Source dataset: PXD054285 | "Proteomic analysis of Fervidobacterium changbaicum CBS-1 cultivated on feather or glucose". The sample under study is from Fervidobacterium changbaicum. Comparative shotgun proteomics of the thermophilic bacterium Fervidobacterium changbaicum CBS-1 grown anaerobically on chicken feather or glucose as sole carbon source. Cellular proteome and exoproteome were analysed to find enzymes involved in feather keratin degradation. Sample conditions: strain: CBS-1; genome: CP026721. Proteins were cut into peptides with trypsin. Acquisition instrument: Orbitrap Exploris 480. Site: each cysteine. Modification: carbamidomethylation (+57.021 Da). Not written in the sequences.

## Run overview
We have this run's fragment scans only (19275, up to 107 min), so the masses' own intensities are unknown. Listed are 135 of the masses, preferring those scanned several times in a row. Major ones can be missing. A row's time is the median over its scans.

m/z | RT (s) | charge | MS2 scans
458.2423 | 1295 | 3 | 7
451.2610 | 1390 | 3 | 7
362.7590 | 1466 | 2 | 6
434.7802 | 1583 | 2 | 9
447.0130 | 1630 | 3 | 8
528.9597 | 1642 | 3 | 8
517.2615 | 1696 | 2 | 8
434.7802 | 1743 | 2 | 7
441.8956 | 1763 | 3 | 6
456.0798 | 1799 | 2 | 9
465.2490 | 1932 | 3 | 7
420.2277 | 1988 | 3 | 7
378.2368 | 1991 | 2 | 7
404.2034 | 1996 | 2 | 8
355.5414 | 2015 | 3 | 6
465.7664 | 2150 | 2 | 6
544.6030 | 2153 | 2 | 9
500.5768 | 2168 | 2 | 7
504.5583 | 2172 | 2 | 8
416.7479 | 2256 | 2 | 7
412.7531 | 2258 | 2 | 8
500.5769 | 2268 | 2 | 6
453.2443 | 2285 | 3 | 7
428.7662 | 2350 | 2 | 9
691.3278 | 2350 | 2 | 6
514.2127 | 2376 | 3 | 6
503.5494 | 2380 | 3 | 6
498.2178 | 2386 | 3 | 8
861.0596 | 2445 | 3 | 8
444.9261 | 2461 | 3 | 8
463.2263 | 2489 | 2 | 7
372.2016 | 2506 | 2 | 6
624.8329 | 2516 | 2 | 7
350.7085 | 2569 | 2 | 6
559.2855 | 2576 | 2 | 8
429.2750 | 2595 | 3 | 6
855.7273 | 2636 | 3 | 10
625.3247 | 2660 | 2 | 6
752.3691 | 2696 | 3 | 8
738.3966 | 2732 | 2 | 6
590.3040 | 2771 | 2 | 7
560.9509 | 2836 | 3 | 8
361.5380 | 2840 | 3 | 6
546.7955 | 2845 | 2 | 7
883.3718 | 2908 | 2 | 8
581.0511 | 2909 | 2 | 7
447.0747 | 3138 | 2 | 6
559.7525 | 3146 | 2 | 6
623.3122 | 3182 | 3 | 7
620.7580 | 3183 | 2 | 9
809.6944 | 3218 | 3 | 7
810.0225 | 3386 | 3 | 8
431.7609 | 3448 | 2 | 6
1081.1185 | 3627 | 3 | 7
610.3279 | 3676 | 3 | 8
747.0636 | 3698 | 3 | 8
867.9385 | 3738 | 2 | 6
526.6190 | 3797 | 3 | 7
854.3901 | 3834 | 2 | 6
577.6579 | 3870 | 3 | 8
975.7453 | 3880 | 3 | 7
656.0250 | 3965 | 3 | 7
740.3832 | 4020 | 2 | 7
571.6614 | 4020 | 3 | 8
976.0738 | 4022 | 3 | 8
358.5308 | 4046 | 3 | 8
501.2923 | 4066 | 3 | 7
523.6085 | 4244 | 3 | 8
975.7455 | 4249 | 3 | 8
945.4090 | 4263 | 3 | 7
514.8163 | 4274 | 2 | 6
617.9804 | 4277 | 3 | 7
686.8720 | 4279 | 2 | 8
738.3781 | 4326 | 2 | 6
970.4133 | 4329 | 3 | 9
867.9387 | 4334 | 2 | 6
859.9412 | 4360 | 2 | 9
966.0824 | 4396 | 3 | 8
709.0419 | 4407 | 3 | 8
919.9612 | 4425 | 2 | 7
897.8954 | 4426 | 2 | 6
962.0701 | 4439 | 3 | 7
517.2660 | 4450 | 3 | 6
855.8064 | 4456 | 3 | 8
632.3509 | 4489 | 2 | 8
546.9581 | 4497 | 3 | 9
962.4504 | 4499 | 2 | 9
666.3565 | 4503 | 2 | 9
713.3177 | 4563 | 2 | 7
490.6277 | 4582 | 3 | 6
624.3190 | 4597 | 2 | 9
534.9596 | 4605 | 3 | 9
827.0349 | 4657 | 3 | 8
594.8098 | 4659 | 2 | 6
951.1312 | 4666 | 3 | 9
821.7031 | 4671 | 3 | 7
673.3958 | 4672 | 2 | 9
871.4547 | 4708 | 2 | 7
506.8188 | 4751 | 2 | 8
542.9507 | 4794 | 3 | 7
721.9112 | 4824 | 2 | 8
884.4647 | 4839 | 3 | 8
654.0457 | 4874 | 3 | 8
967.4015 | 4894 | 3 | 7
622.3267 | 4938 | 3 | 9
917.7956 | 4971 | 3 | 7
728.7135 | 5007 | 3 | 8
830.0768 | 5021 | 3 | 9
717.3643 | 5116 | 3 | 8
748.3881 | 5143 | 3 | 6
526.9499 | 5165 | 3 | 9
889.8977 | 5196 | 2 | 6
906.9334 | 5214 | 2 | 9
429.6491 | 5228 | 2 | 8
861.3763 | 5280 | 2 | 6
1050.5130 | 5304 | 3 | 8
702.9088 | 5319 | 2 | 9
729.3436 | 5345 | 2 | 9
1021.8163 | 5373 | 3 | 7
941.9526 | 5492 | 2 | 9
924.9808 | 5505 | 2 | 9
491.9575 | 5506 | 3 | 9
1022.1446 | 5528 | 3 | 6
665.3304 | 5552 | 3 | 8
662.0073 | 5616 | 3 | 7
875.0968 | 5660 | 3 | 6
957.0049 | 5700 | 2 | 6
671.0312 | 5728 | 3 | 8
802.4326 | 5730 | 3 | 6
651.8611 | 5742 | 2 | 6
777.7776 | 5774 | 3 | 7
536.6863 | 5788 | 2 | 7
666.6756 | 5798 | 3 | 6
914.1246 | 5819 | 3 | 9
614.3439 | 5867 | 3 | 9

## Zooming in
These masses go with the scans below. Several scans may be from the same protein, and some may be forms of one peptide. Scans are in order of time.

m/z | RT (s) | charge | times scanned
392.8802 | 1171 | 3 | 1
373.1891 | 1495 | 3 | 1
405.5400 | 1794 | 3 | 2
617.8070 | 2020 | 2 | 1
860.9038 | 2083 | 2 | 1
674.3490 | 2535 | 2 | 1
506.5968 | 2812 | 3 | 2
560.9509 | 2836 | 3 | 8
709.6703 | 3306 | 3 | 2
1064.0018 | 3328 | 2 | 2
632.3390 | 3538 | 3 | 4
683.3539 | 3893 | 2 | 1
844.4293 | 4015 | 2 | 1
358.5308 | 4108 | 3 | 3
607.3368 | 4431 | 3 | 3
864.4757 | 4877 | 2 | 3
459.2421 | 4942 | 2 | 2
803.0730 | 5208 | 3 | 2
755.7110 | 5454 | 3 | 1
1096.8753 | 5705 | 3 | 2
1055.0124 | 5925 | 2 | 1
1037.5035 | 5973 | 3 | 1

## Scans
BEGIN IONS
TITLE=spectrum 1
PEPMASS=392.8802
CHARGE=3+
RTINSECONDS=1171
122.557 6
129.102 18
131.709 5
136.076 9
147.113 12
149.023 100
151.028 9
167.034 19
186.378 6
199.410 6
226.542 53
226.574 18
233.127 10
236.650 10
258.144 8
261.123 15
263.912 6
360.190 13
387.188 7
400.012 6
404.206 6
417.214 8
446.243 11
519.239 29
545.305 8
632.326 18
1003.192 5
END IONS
Fragment assignments: y_1-H2O (129.102); imm. Y (136.076); y_1 (147.113); y_2-H2O (258.144); internal PYV (360.190); y_3-NH3 (387.188); b_4 (446.243); y_4 (519.239); b_5 (545.305); y_5 (632.326)
Possible peptides: {"GKPYVIDQEK": "strong, 90%"}

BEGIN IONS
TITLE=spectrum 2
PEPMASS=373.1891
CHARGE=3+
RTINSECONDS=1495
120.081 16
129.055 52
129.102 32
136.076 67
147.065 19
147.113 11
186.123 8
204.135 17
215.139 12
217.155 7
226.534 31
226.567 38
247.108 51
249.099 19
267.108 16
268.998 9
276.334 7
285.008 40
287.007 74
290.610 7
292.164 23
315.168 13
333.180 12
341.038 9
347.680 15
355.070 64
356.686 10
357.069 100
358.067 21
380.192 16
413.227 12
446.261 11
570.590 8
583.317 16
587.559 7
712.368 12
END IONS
Fragment assignments: y_1-H2O (129.102); imm. Y (136.076); y_1 (147.113); y_2-H2O (186.123); y_2 (204.135); y_5++ (292.164); y_3-H2O (315.168); y_3 (333.180); y_6-H2O++ (347.680); y_6++ (356.686); internal IEH (380.192); y_7++ (413.227); y_4 (446.261); y_5 (583.317); y_6 (712.368)
Possible peptides: {"EYIEHIEGK": "very strong, 99%"}

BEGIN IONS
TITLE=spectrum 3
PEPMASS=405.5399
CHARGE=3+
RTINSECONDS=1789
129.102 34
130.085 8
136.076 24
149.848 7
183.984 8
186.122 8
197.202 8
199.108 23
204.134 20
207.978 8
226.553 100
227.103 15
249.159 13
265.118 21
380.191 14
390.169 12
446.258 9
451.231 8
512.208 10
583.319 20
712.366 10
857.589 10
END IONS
Against scan 2, the neutral mass is about 97.05 Da heavier. The peaks in common include that scan's y_2, y_4, y_5 and y_6.
Fragment assignments: y_1-H2O (129.102); y_1-NH3 (130.085); imm. Y (136.076); y_2-H2O (186.122); a_2 (199.108); y_2 (204.134); b_2 (227.103); internal IEH (380.191); b_3 (390.169); y_4 (446.258); y_5 (583.319); y_6 (712.366)
Possible peptides: {"PEYIEHIEGK": "very strong, 99%"}

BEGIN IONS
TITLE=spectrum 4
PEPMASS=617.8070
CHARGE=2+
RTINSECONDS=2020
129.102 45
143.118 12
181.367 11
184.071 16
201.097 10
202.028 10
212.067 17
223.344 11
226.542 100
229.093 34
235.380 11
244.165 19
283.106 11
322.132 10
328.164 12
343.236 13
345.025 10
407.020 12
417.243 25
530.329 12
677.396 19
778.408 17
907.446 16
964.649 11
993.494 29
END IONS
Fragment assignments: y_1-H2O (129.102); a_2 (201.097); b_2-NH3 (212.067); b_2 (229.093); y_2 (244.165); b_3 (328.164); y_3 (343.236); y_7 (778.408); y_8 (907.446)
Possible peptides: {"NNVESYANVPK": "very strong, 99%"}

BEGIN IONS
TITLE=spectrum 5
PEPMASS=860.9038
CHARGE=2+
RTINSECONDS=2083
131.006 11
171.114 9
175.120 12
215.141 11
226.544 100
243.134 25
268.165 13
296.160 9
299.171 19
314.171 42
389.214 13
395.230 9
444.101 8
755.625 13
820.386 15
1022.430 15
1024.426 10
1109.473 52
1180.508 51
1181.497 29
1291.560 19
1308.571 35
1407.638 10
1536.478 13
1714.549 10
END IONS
Fragment assignments: internal AV (171.114); y_1 (175.120); a_2 (215.141); b_2 (243.134); b_3-H2O (296.160); internal AVQ (299.171); b_3 (314.171); y_3 (389.214); b_4-H2O (395.230); y_7 (820.386); y_9 (1022.430); y_10 (1109.473); y_11 (1180.508); y_12 (1308.571); y_13 (1407.638)
Possible peptides: {"ELAVQASSDTNTDVDR": "very strong, 99%"}

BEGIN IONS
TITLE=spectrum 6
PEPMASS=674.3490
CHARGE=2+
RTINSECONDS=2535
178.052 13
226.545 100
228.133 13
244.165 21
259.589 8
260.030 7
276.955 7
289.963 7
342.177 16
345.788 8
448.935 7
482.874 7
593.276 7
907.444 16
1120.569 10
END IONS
Compared with scan 4, the neutral mass is about 113.08 Da heavier. The peaks in common include that scan's y_2 and y_8. Shifted by that mass: scan 4's b_2 to 342.177 (b_3 here).
Fragment assignments: b_2 (228.133); y_2 (244.165); b_3 (342.177); y_8 (907.444); y_10 (1120.569)
Possible peptides: {"INNVESYANVPK": "strong, 90%"}

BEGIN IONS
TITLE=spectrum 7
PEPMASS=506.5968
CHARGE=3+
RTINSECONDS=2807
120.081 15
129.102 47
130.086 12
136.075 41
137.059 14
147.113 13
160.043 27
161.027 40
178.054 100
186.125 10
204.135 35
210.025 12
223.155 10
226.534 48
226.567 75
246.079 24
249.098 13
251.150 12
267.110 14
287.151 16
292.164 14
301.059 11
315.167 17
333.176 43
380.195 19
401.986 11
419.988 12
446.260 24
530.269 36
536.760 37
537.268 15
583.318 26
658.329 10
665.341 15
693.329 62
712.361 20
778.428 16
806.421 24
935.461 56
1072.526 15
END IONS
Against scan 3, this peptide measures about 303.17 Da heavier. Shared peaks include scan 3's y_2, y_4, y_5 and y_6. Shifted by that mass: scan 3's b_2 to 530.269 (b_4 here), b_3 to 693.329 (b_5 here).
Fragment assignments: imm. F (120.081); y_1-H2O (129.102); y_1-NH3 (130.086); imm. Y (136.075); y_1 (147.113); y_2-H2O (186.125); y_2 (204.135); internal HI-CO (223.155); internal EH-H2O (249.098); internal HI (251.150); internal EH (267.110); b_2-NH3 (287.151); y_5++ (292.164); y_3-H2O (315.167); y_3 (333.176); internal IEH (380.195); y_4 (446.260); b_4 (530.269); b_8++ (536.760); y_5 (583.318); a_5 (665.341); b_5 (693.329); y_6 (712.361); a_6 (778.428); b_6 (806.421); b_7 (935.461); b_8 (1072.526)
Possible peptides: {"FRPEYIEHIEGK": "very strong, 99%"}

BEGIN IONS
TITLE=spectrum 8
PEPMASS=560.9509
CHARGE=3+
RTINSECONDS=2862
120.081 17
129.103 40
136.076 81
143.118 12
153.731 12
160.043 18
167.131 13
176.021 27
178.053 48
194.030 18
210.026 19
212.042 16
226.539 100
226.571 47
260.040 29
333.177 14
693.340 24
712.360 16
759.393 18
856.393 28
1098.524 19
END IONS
Against scan 7, this peptide measures about 163.06 Da heavier. Recurring here: that scan's y_3 and y_6. Shifted by that mass: that scan's b_4 to 693.340 (b_5 here), b_5 to 856.393 (b_6 here), b_7 to 1098.524 (b_8 here).
Fragment assignments: imm. F (120.081); y_1-H2O (129.103); imm. Y (136.076); y_3 (333.177); b_5 (693.340); y_6 (712.360); y_12++ (759.393); b_6 (856.393); b_8 (1098.524)
Possible peptides: {"YFRPEYIEHIEGK": "very strong, 99%"}

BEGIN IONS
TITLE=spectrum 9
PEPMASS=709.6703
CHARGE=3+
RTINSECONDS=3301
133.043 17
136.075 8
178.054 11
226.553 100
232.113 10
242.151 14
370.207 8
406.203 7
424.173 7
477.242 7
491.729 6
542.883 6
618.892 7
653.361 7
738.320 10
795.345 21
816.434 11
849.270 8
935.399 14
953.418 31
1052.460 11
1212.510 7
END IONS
Fragment assignments: imm. C(cam) (133.043); imm. Y (136.075); b_2 (242.151); b_3 (370.207); y_4 (406.203); y_5 (477.242); b_6 (653.361); y_7 (738.320); y_8 (795.345); b_7 (816.434); y_10-H2O (935.399); y_10 (953.418); y_11 (1052.460); y_12 (1212.510)
Possible peptides: {"LQQPSVYVCVGTGCTASGSR": "very strong, 99%"}

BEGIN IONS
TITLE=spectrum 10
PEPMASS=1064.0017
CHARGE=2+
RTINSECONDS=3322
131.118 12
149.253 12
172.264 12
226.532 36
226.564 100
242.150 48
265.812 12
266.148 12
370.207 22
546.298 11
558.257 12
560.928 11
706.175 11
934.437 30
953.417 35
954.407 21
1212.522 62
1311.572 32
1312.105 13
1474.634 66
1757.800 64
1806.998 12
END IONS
Same neutral mass as scan 9, at another charge and at about the same time. The peaks in common include that scan's b_2, b_3, y_10 and y_12.
Fragment assignments: b_2 (242.150); b_3 (370.207); y_18-H2O++ (934.437); y_10 (953.417); y_12 (1212.522); y_13 (1311.572); y_14 (1474.634); y_17 (1757.800)
Possible peptides: {"LQQPSVYVCVGTGCTASGSR": "strong, 90%"}

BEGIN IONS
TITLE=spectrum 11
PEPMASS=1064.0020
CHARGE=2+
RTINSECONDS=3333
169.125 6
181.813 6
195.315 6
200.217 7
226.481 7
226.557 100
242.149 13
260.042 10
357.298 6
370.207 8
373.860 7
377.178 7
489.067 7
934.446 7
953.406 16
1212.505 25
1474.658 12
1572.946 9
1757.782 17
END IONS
The same neutral mass as scan 9, at another charge. The peaks in common include scan 9's b_2, b_3, y_10 and y_12.
Fragment assignments: b_2 (242.149); b_3 (370.207); y_10 (953.406); y_12 (1212.505); y_17 (1757.782)
Possible peptides: {"LQQPSVYVCVGTGCTASGSR": "strong, 90%"}

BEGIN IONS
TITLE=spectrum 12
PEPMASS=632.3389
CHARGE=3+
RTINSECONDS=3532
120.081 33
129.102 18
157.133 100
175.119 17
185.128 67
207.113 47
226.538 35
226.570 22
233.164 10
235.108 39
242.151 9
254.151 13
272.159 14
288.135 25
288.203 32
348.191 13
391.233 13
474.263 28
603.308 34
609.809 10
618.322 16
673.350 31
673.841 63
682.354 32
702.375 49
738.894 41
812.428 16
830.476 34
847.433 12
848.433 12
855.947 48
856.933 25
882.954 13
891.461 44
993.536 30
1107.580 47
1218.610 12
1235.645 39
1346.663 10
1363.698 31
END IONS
Fragment assignments: imm. F (120.081); a_2 (157.133); y_1 (175.119); b_2 (185.128); internal SF-CO (207.113); internal SF (235.108); internal IQ (242.151); b_3-H2O (254.151); b_3 (272.159); y_2 (288.203); internal SFI (348.191); internal YKV (391.233); y_4 (474.263); y_5 (603.308); y_10-NH3++ (609.809); y_10++ (618.322); y_11-H2O++ (673.350); y_11-NH3++ (673.841); y_11++ (682.354); y_6 (702.375); y_12++ (738.894); y_13++ (812.428); y_7 (830.476); y_14-NH3++ (847.433); y_14++ (855.947); y_15-NH3++ (882.954); y_15++ (891.461); y_8 (993.536); y_9 (1107.580); y_10-NH3 (1218.610); y_10 (1235.645); y_11-NH3 (1346.663); y_11 (1363.698)
Possible peptides: {"IASFIQQNYKVEGELR": "very strong, 99%"}

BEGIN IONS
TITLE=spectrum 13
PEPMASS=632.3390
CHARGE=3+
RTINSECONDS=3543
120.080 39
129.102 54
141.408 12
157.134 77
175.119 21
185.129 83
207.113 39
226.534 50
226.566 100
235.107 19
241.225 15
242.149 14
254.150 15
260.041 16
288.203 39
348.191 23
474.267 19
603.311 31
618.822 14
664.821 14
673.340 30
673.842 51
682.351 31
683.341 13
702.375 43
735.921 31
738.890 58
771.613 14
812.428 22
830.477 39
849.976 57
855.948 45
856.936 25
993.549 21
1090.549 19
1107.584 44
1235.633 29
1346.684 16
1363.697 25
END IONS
The same precursor as scan 12 and at about the same time. Shared peaks include scan 12's y_8, y_9, y_10, y_11, y_11++, y_12++, y_13++ and y_14++.
Fragment assignments: imm. F (120.080); a_2 (157.134); y_1 (175.119); b_2 (185.129); internal SF-CO (207.113); internal SF (235.107); internal IQ (242.149); b_3-H2O (254.150); y_2 (288.203); internal SFI (348.191); y_4 (474.267); y_5 (603.311); y_11-H2O++ (673.340); y_11-NH3++ (673.842); y_11++ (682.351); y_6 (702.375); y_12++ (738.890); y_13++ (812.428); y_7 (830.477); y_14++ (855.948); y_8 (993.549); y_9-NH3 (1090.549); y_9 (1107.584); y_10 (1235.633); y_11-NH3 (1346.684); y_11 (1363.697)
Possible peptides: {"IASFIQQNYKVEGELR": "very strong, 99%"}

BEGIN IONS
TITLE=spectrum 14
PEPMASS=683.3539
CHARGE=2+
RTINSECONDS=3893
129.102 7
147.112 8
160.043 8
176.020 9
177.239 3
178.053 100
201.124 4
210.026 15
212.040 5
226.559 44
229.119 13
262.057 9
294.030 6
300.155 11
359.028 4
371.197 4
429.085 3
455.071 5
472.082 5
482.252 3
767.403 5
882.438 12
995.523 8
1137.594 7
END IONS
Fragment assignments: a_2 (201.124); b_2 (229.119); b_3 (300.155); b_4 (371.197); y_7 (767.403); y_8 (882.438); y_9 (995.523); y_11 (1137.594)
Possible peptides: {"VEAAIDFVTSTGR": "strong, 90%"}

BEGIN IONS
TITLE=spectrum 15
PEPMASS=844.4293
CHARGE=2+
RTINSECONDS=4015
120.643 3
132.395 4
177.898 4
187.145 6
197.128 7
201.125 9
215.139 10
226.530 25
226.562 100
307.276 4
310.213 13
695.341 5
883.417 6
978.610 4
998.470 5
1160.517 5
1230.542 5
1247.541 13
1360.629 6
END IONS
Fragment assignments: a_2 (187.145); b_2-H2O (197.128); b_2 (215.139); b_3-H2O (310.213); y_6 (695.341); y_8 (883.417); y_10 (1160.517); y_11-NH3 (1230.542); y_11 (1247.541); y_12 (1360.629)
Possible peptides: {"ITILSYNSTTGNFEK": "strong, 90%"}

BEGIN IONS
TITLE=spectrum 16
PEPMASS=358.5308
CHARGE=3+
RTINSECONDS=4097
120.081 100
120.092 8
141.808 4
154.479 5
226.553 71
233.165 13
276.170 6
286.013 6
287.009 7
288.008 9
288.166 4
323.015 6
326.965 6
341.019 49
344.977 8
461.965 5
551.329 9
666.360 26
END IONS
Fragment assignments: imm. F (120.081); y_4++ (276.170); y_4 (551.329); y_5 (666.360)
Possible peptides: {"FFLDFTKR": "strong, 90%"}

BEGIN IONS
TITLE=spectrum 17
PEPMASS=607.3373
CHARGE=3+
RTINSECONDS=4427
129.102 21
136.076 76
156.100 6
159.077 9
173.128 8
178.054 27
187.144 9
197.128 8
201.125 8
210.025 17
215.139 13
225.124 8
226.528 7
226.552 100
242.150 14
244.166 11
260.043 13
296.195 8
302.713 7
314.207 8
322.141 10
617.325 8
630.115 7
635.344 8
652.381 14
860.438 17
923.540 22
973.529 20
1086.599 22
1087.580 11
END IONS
Fragment assignments: y_1-H2O (129.102); imm. Y (136.076); b_2 (159.077); y_2 (244.166); internal VTL (314.207); b_3 (322.141); b_6-H2O (617.325); b_6 (635.344); y_6 (652.381); y_9 (923.540); y_10 (1086.599)
Possible peptides: {"TGYVTLVYGTLTVAHPK": "strong, 90%"}

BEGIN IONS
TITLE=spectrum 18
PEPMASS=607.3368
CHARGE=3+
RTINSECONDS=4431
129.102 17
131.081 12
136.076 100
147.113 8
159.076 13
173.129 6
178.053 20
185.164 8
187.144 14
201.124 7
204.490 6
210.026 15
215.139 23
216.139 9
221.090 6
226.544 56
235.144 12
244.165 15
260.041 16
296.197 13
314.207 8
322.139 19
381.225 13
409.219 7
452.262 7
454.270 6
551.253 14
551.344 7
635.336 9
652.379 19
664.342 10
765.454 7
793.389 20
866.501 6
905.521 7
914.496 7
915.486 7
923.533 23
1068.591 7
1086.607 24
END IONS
The same precursor as scan 17 and at about the same time. Recurring here: scan 17's b_2, b_3, b_6, y_2, y_6, y_9 and y_10.
Fragment assignments: y_1-H2O (129.102); a_2 (131.081); imm. Y (136.076); y_1 (147.113); b_2 (159.076); internal VT-CO (173.129); internal TL-CO (187.144); internal VT (201.124); internal TL (215.139); internal GY (221.090); y_2 (244.165); internal VTL-H2O (296.197); internal VTL (314.207); b_3 (322.139); y_3 (381.225); internal TVAH (409.219); y_4 (452.262); b_6 (635.336); y_6 (652.379); y_7 (765.454); y_8 (866.501); y_9-H2O (905.521); y_9 (923.533); y_10-H2O (1068.591); y_10 (1086.607)
Possible peptides: {"TGYVTLVYGTLTVAHPK": "very strong, 99%"}

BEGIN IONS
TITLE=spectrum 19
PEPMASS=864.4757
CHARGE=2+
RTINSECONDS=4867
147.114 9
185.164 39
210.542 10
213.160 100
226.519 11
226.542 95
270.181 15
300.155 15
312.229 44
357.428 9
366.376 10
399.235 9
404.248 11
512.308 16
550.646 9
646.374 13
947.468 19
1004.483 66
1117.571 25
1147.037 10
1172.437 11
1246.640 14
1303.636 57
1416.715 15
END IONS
Fragment assignments: y_1 (147.114); a_2 (185.164); b_2 (213.160); internal VIG (270.181); internal IGE (300.155); b_3 (312.229); y_4 (404.248); y_6 (646.374); y_9 (947.468); y_10 (1004.483); y_11 (1117.571); y_12 (1246.640); y_13 (1303.636); y_14 (1416.715)
Possible peptides: {"VLVIGEIGGEDEISGIK": "very strong, 99%"}

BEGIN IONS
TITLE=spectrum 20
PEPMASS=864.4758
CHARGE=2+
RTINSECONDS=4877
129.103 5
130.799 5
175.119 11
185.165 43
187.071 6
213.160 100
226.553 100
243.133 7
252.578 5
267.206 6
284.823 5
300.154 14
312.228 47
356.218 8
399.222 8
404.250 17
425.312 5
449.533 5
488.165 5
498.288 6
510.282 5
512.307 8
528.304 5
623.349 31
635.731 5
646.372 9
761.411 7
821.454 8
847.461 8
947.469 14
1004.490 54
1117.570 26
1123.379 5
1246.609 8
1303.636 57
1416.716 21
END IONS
The same precursor as scan 19 and at about the same time. Shared peaks include that scan's b_3, y_4, y_6, y_9, y_10, y_11, y_13 and y_14.
Fragment assignments: y_1-H2O (129.103); a_2 (185.165); internal GE (187.071); b_2 (213.160); internal EI (243.133); internal IGE (300.154); b_3 (312.228); internal VIGE (399.222); y_4 (404.250); b_4 (425.312); y_6 (646.372); y_7 (761.411); y_9 (947.469); y_10 (1004.490); y_11 (1117.570); y_12 (1246.609); y_13 (1303.636); y_14 (1416.716)
Possible peptides: {"VLVIGEIGGEDEISGIK": "very strong, 99%"}

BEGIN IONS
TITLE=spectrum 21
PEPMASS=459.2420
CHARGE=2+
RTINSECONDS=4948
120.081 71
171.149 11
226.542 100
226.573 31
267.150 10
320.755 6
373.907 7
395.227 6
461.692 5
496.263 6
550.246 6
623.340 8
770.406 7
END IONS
Fragment assignments: imm. F (120.081); a_2 (267.150); y_3 (395.227); y_5 (623.340); y_6 (770.406)
Possible peptides: {"FFLDFTK": "very strong, 98%"}

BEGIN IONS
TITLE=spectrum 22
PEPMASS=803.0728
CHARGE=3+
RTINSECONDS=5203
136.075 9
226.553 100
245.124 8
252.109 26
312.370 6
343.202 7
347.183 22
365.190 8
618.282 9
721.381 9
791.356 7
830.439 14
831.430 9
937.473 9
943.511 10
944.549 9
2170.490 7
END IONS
Fragment assignments: b_2 (252.109); b_3-H2O (347.183); b_3 (365.190); y_6 (618.282); y_8 (830.439); y_9 (943.511)
Possible peptides: {"HNLPFVDIFDEHIVINENGGK": "strong, 90%"}

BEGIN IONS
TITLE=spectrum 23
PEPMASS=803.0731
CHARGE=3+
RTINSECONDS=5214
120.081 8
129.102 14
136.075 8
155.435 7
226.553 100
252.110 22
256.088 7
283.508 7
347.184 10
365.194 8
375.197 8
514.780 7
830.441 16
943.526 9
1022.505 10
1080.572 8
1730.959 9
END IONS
Same precursor as scan 22 and at about the same time. Shared peaks include scan 22's b_2, b_3, y_8 and y_9.
Fragment assignments: imm. F (120.081); y_1-H2O (129.102); b_2 (252.110); b_3-H2O (347.184); b_3 (365.194); y_4 (375.197); y_8 (830.441); y_9 (943.526); y_10 (1080.572)
Possible peptides: {"HNLPFVDIFDEHIVINENGGK": "strong, 90%"}

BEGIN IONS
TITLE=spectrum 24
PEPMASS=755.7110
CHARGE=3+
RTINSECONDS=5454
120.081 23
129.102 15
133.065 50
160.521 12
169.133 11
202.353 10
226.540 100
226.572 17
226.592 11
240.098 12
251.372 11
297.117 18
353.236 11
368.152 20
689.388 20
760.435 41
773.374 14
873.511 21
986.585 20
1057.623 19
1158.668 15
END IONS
Fragment assignments: imm. F (120.081); b_3-H2O (240.098); b_4-H2O (297.117); b_5-H2O (368.152); y_6 (689.388); y_7 (760.435); y_8 (873.511); y_9 (986.585); y_10 (1057.623); y_11 (1158.668)
Possible peptides: {"EGAGAFVCGEETALLASIEGKR": "strong, 90%"}

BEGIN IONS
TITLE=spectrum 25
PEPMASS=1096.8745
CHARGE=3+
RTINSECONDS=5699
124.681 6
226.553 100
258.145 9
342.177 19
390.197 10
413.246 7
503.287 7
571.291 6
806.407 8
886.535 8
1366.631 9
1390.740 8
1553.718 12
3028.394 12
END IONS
Fragment assignments: y_2-H2O (258.145); b_4 (342.177); y_3 (390.197); y_4 (503.287); b_6-NH3 (571.291); y_8 (886.535)
Possible peptides: {"VGANVFQGTFLASSDEYICDIDGKVVINEK": "weak, 60%", "anything else": "weak, 40%"}

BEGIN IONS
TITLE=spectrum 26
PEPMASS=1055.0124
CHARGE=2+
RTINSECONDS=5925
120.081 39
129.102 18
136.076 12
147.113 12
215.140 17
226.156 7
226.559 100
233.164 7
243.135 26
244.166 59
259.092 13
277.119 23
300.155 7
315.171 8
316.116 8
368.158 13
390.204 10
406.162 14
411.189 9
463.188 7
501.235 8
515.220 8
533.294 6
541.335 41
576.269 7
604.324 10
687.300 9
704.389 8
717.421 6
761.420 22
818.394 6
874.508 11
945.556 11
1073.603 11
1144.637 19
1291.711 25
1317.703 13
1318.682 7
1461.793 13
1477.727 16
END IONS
Relative to scan 24, the neutral mass is about 156.10 Da lighter. Moved by the same mass: scan 24's y_6 to 533.294 (y_5 here), y_7 to 604.324 (y_6 here), y_8 to 717.421 (y_7 here).
Fragment assignments: imm. F (120.081); y_1-H2O (129.102); y_1 (147.113); y_3-H2O (315.171); b_5-H2O (368.158); b_6-H2O (515.220); y_5 (533.294); y_6 (604.324); y_7 (717.421); y_13 (1317.703); y_14 (1477.727)
Possible peptides: {"EGAGAFVCGEETALLASIEGK": "strong, 90%"}

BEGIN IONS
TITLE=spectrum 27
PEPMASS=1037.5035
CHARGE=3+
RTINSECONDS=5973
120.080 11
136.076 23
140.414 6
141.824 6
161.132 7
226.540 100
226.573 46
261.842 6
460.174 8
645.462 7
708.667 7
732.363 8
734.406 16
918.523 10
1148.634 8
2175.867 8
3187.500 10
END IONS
Fragment assignments: imm. Y (136.076); y_8 (734.406); y_10 (918.523); y_12 (1148.634)
Possible peptides: {"KYDLVDEYMVDDAEYIMVALGSTAGTIK": "weak, 60%", "anything else": "weak, 40%"}

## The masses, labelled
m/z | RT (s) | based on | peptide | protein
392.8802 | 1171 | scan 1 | GKPYVIDQEK | 4Fe-4S dicluster domain-containing protein (A0ABX5QUE9)
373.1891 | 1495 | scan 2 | EYIEHIEGK | 4Fe-4S dicluster domain-containing protein (A0ABX5QUE9)
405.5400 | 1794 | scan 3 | PEYIEHIEGK | 4Fe-4S dicluster domain-containing protein (A0ABX5QUE9)
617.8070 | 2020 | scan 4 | NNVESYANVPK | 4Fe-4S dicluster domain-containing protein (A0ABX5QUE9)
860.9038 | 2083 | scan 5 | ELAVQASSDTNTDVDR | -
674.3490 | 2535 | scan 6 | INNVESYANVPK | 4Fe-4S dicluster domain-containing protein (A0ABX5QUE9)
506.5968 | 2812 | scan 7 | FRPEYIEHIEGK | 4Fe-4S dicluster domain-containing protein (A0ABX5QUE9)
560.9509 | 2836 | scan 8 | YFRPEYIEHIEGK | 4Fe-4S dicluster domain-containing protein (A0ABX5QUE9)
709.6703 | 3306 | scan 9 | LQQPSVYVCVGTGCTASGSR | -
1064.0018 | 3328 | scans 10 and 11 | LQQPSVYVCVGTGCTASGSR | -
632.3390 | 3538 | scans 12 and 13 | IASFIQQNYKVEGELR | -
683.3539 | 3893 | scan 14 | VEAAIDFVTSTGR | -
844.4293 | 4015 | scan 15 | ITILSYNSTTGNFEK | -
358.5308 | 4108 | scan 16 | FFLDFTKR | 4Fe-4S dicluster domain-containing protein (A0ABX5QUE9)
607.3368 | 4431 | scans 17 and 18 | TGYVTLVYGTLTVAHPK | -
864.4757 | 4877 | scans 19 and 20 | VLVIGEIGGEDEISGIK | -
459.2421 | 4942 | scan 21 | FFLDFTK | 4Fe-4S dicluster domain-containing protein (A0ABX5QUE9)
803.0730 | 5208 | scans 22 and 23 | HNLPFVDIFDEHIVINENGGK | -
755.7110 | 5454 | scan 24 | EGAGAFVCGEETALLASIEGKR | 4Fe-4S dicluster domain-containing protein (A0ABX5QUE9)
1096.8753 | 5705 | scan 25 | VGANVFQGTFLASSDEYICDIDGKVVINEK (uncertain) | -
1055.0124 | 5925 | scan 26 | EGAGAFVCGEETALLASIEGK | 4Fe-4S dicluster domain-containing protein (A0ABX5QUE9)
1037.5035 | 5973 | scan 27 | KYDLVDEYMVDDAEYIMVALGSTAGTIK (uncertain) | -

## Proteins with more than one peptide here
- Scans 1, 2, 3, 4, 6, 7, 8, 16, 21, 24 and 26: 11 peptides of 4Fe-4S dicluster domain-containing protein (CBS1_01715, A0ABX5QUE9). These scans cover residues 304-325, 347-358, 472-479, 544-556 and 595-604 of its 624 residues.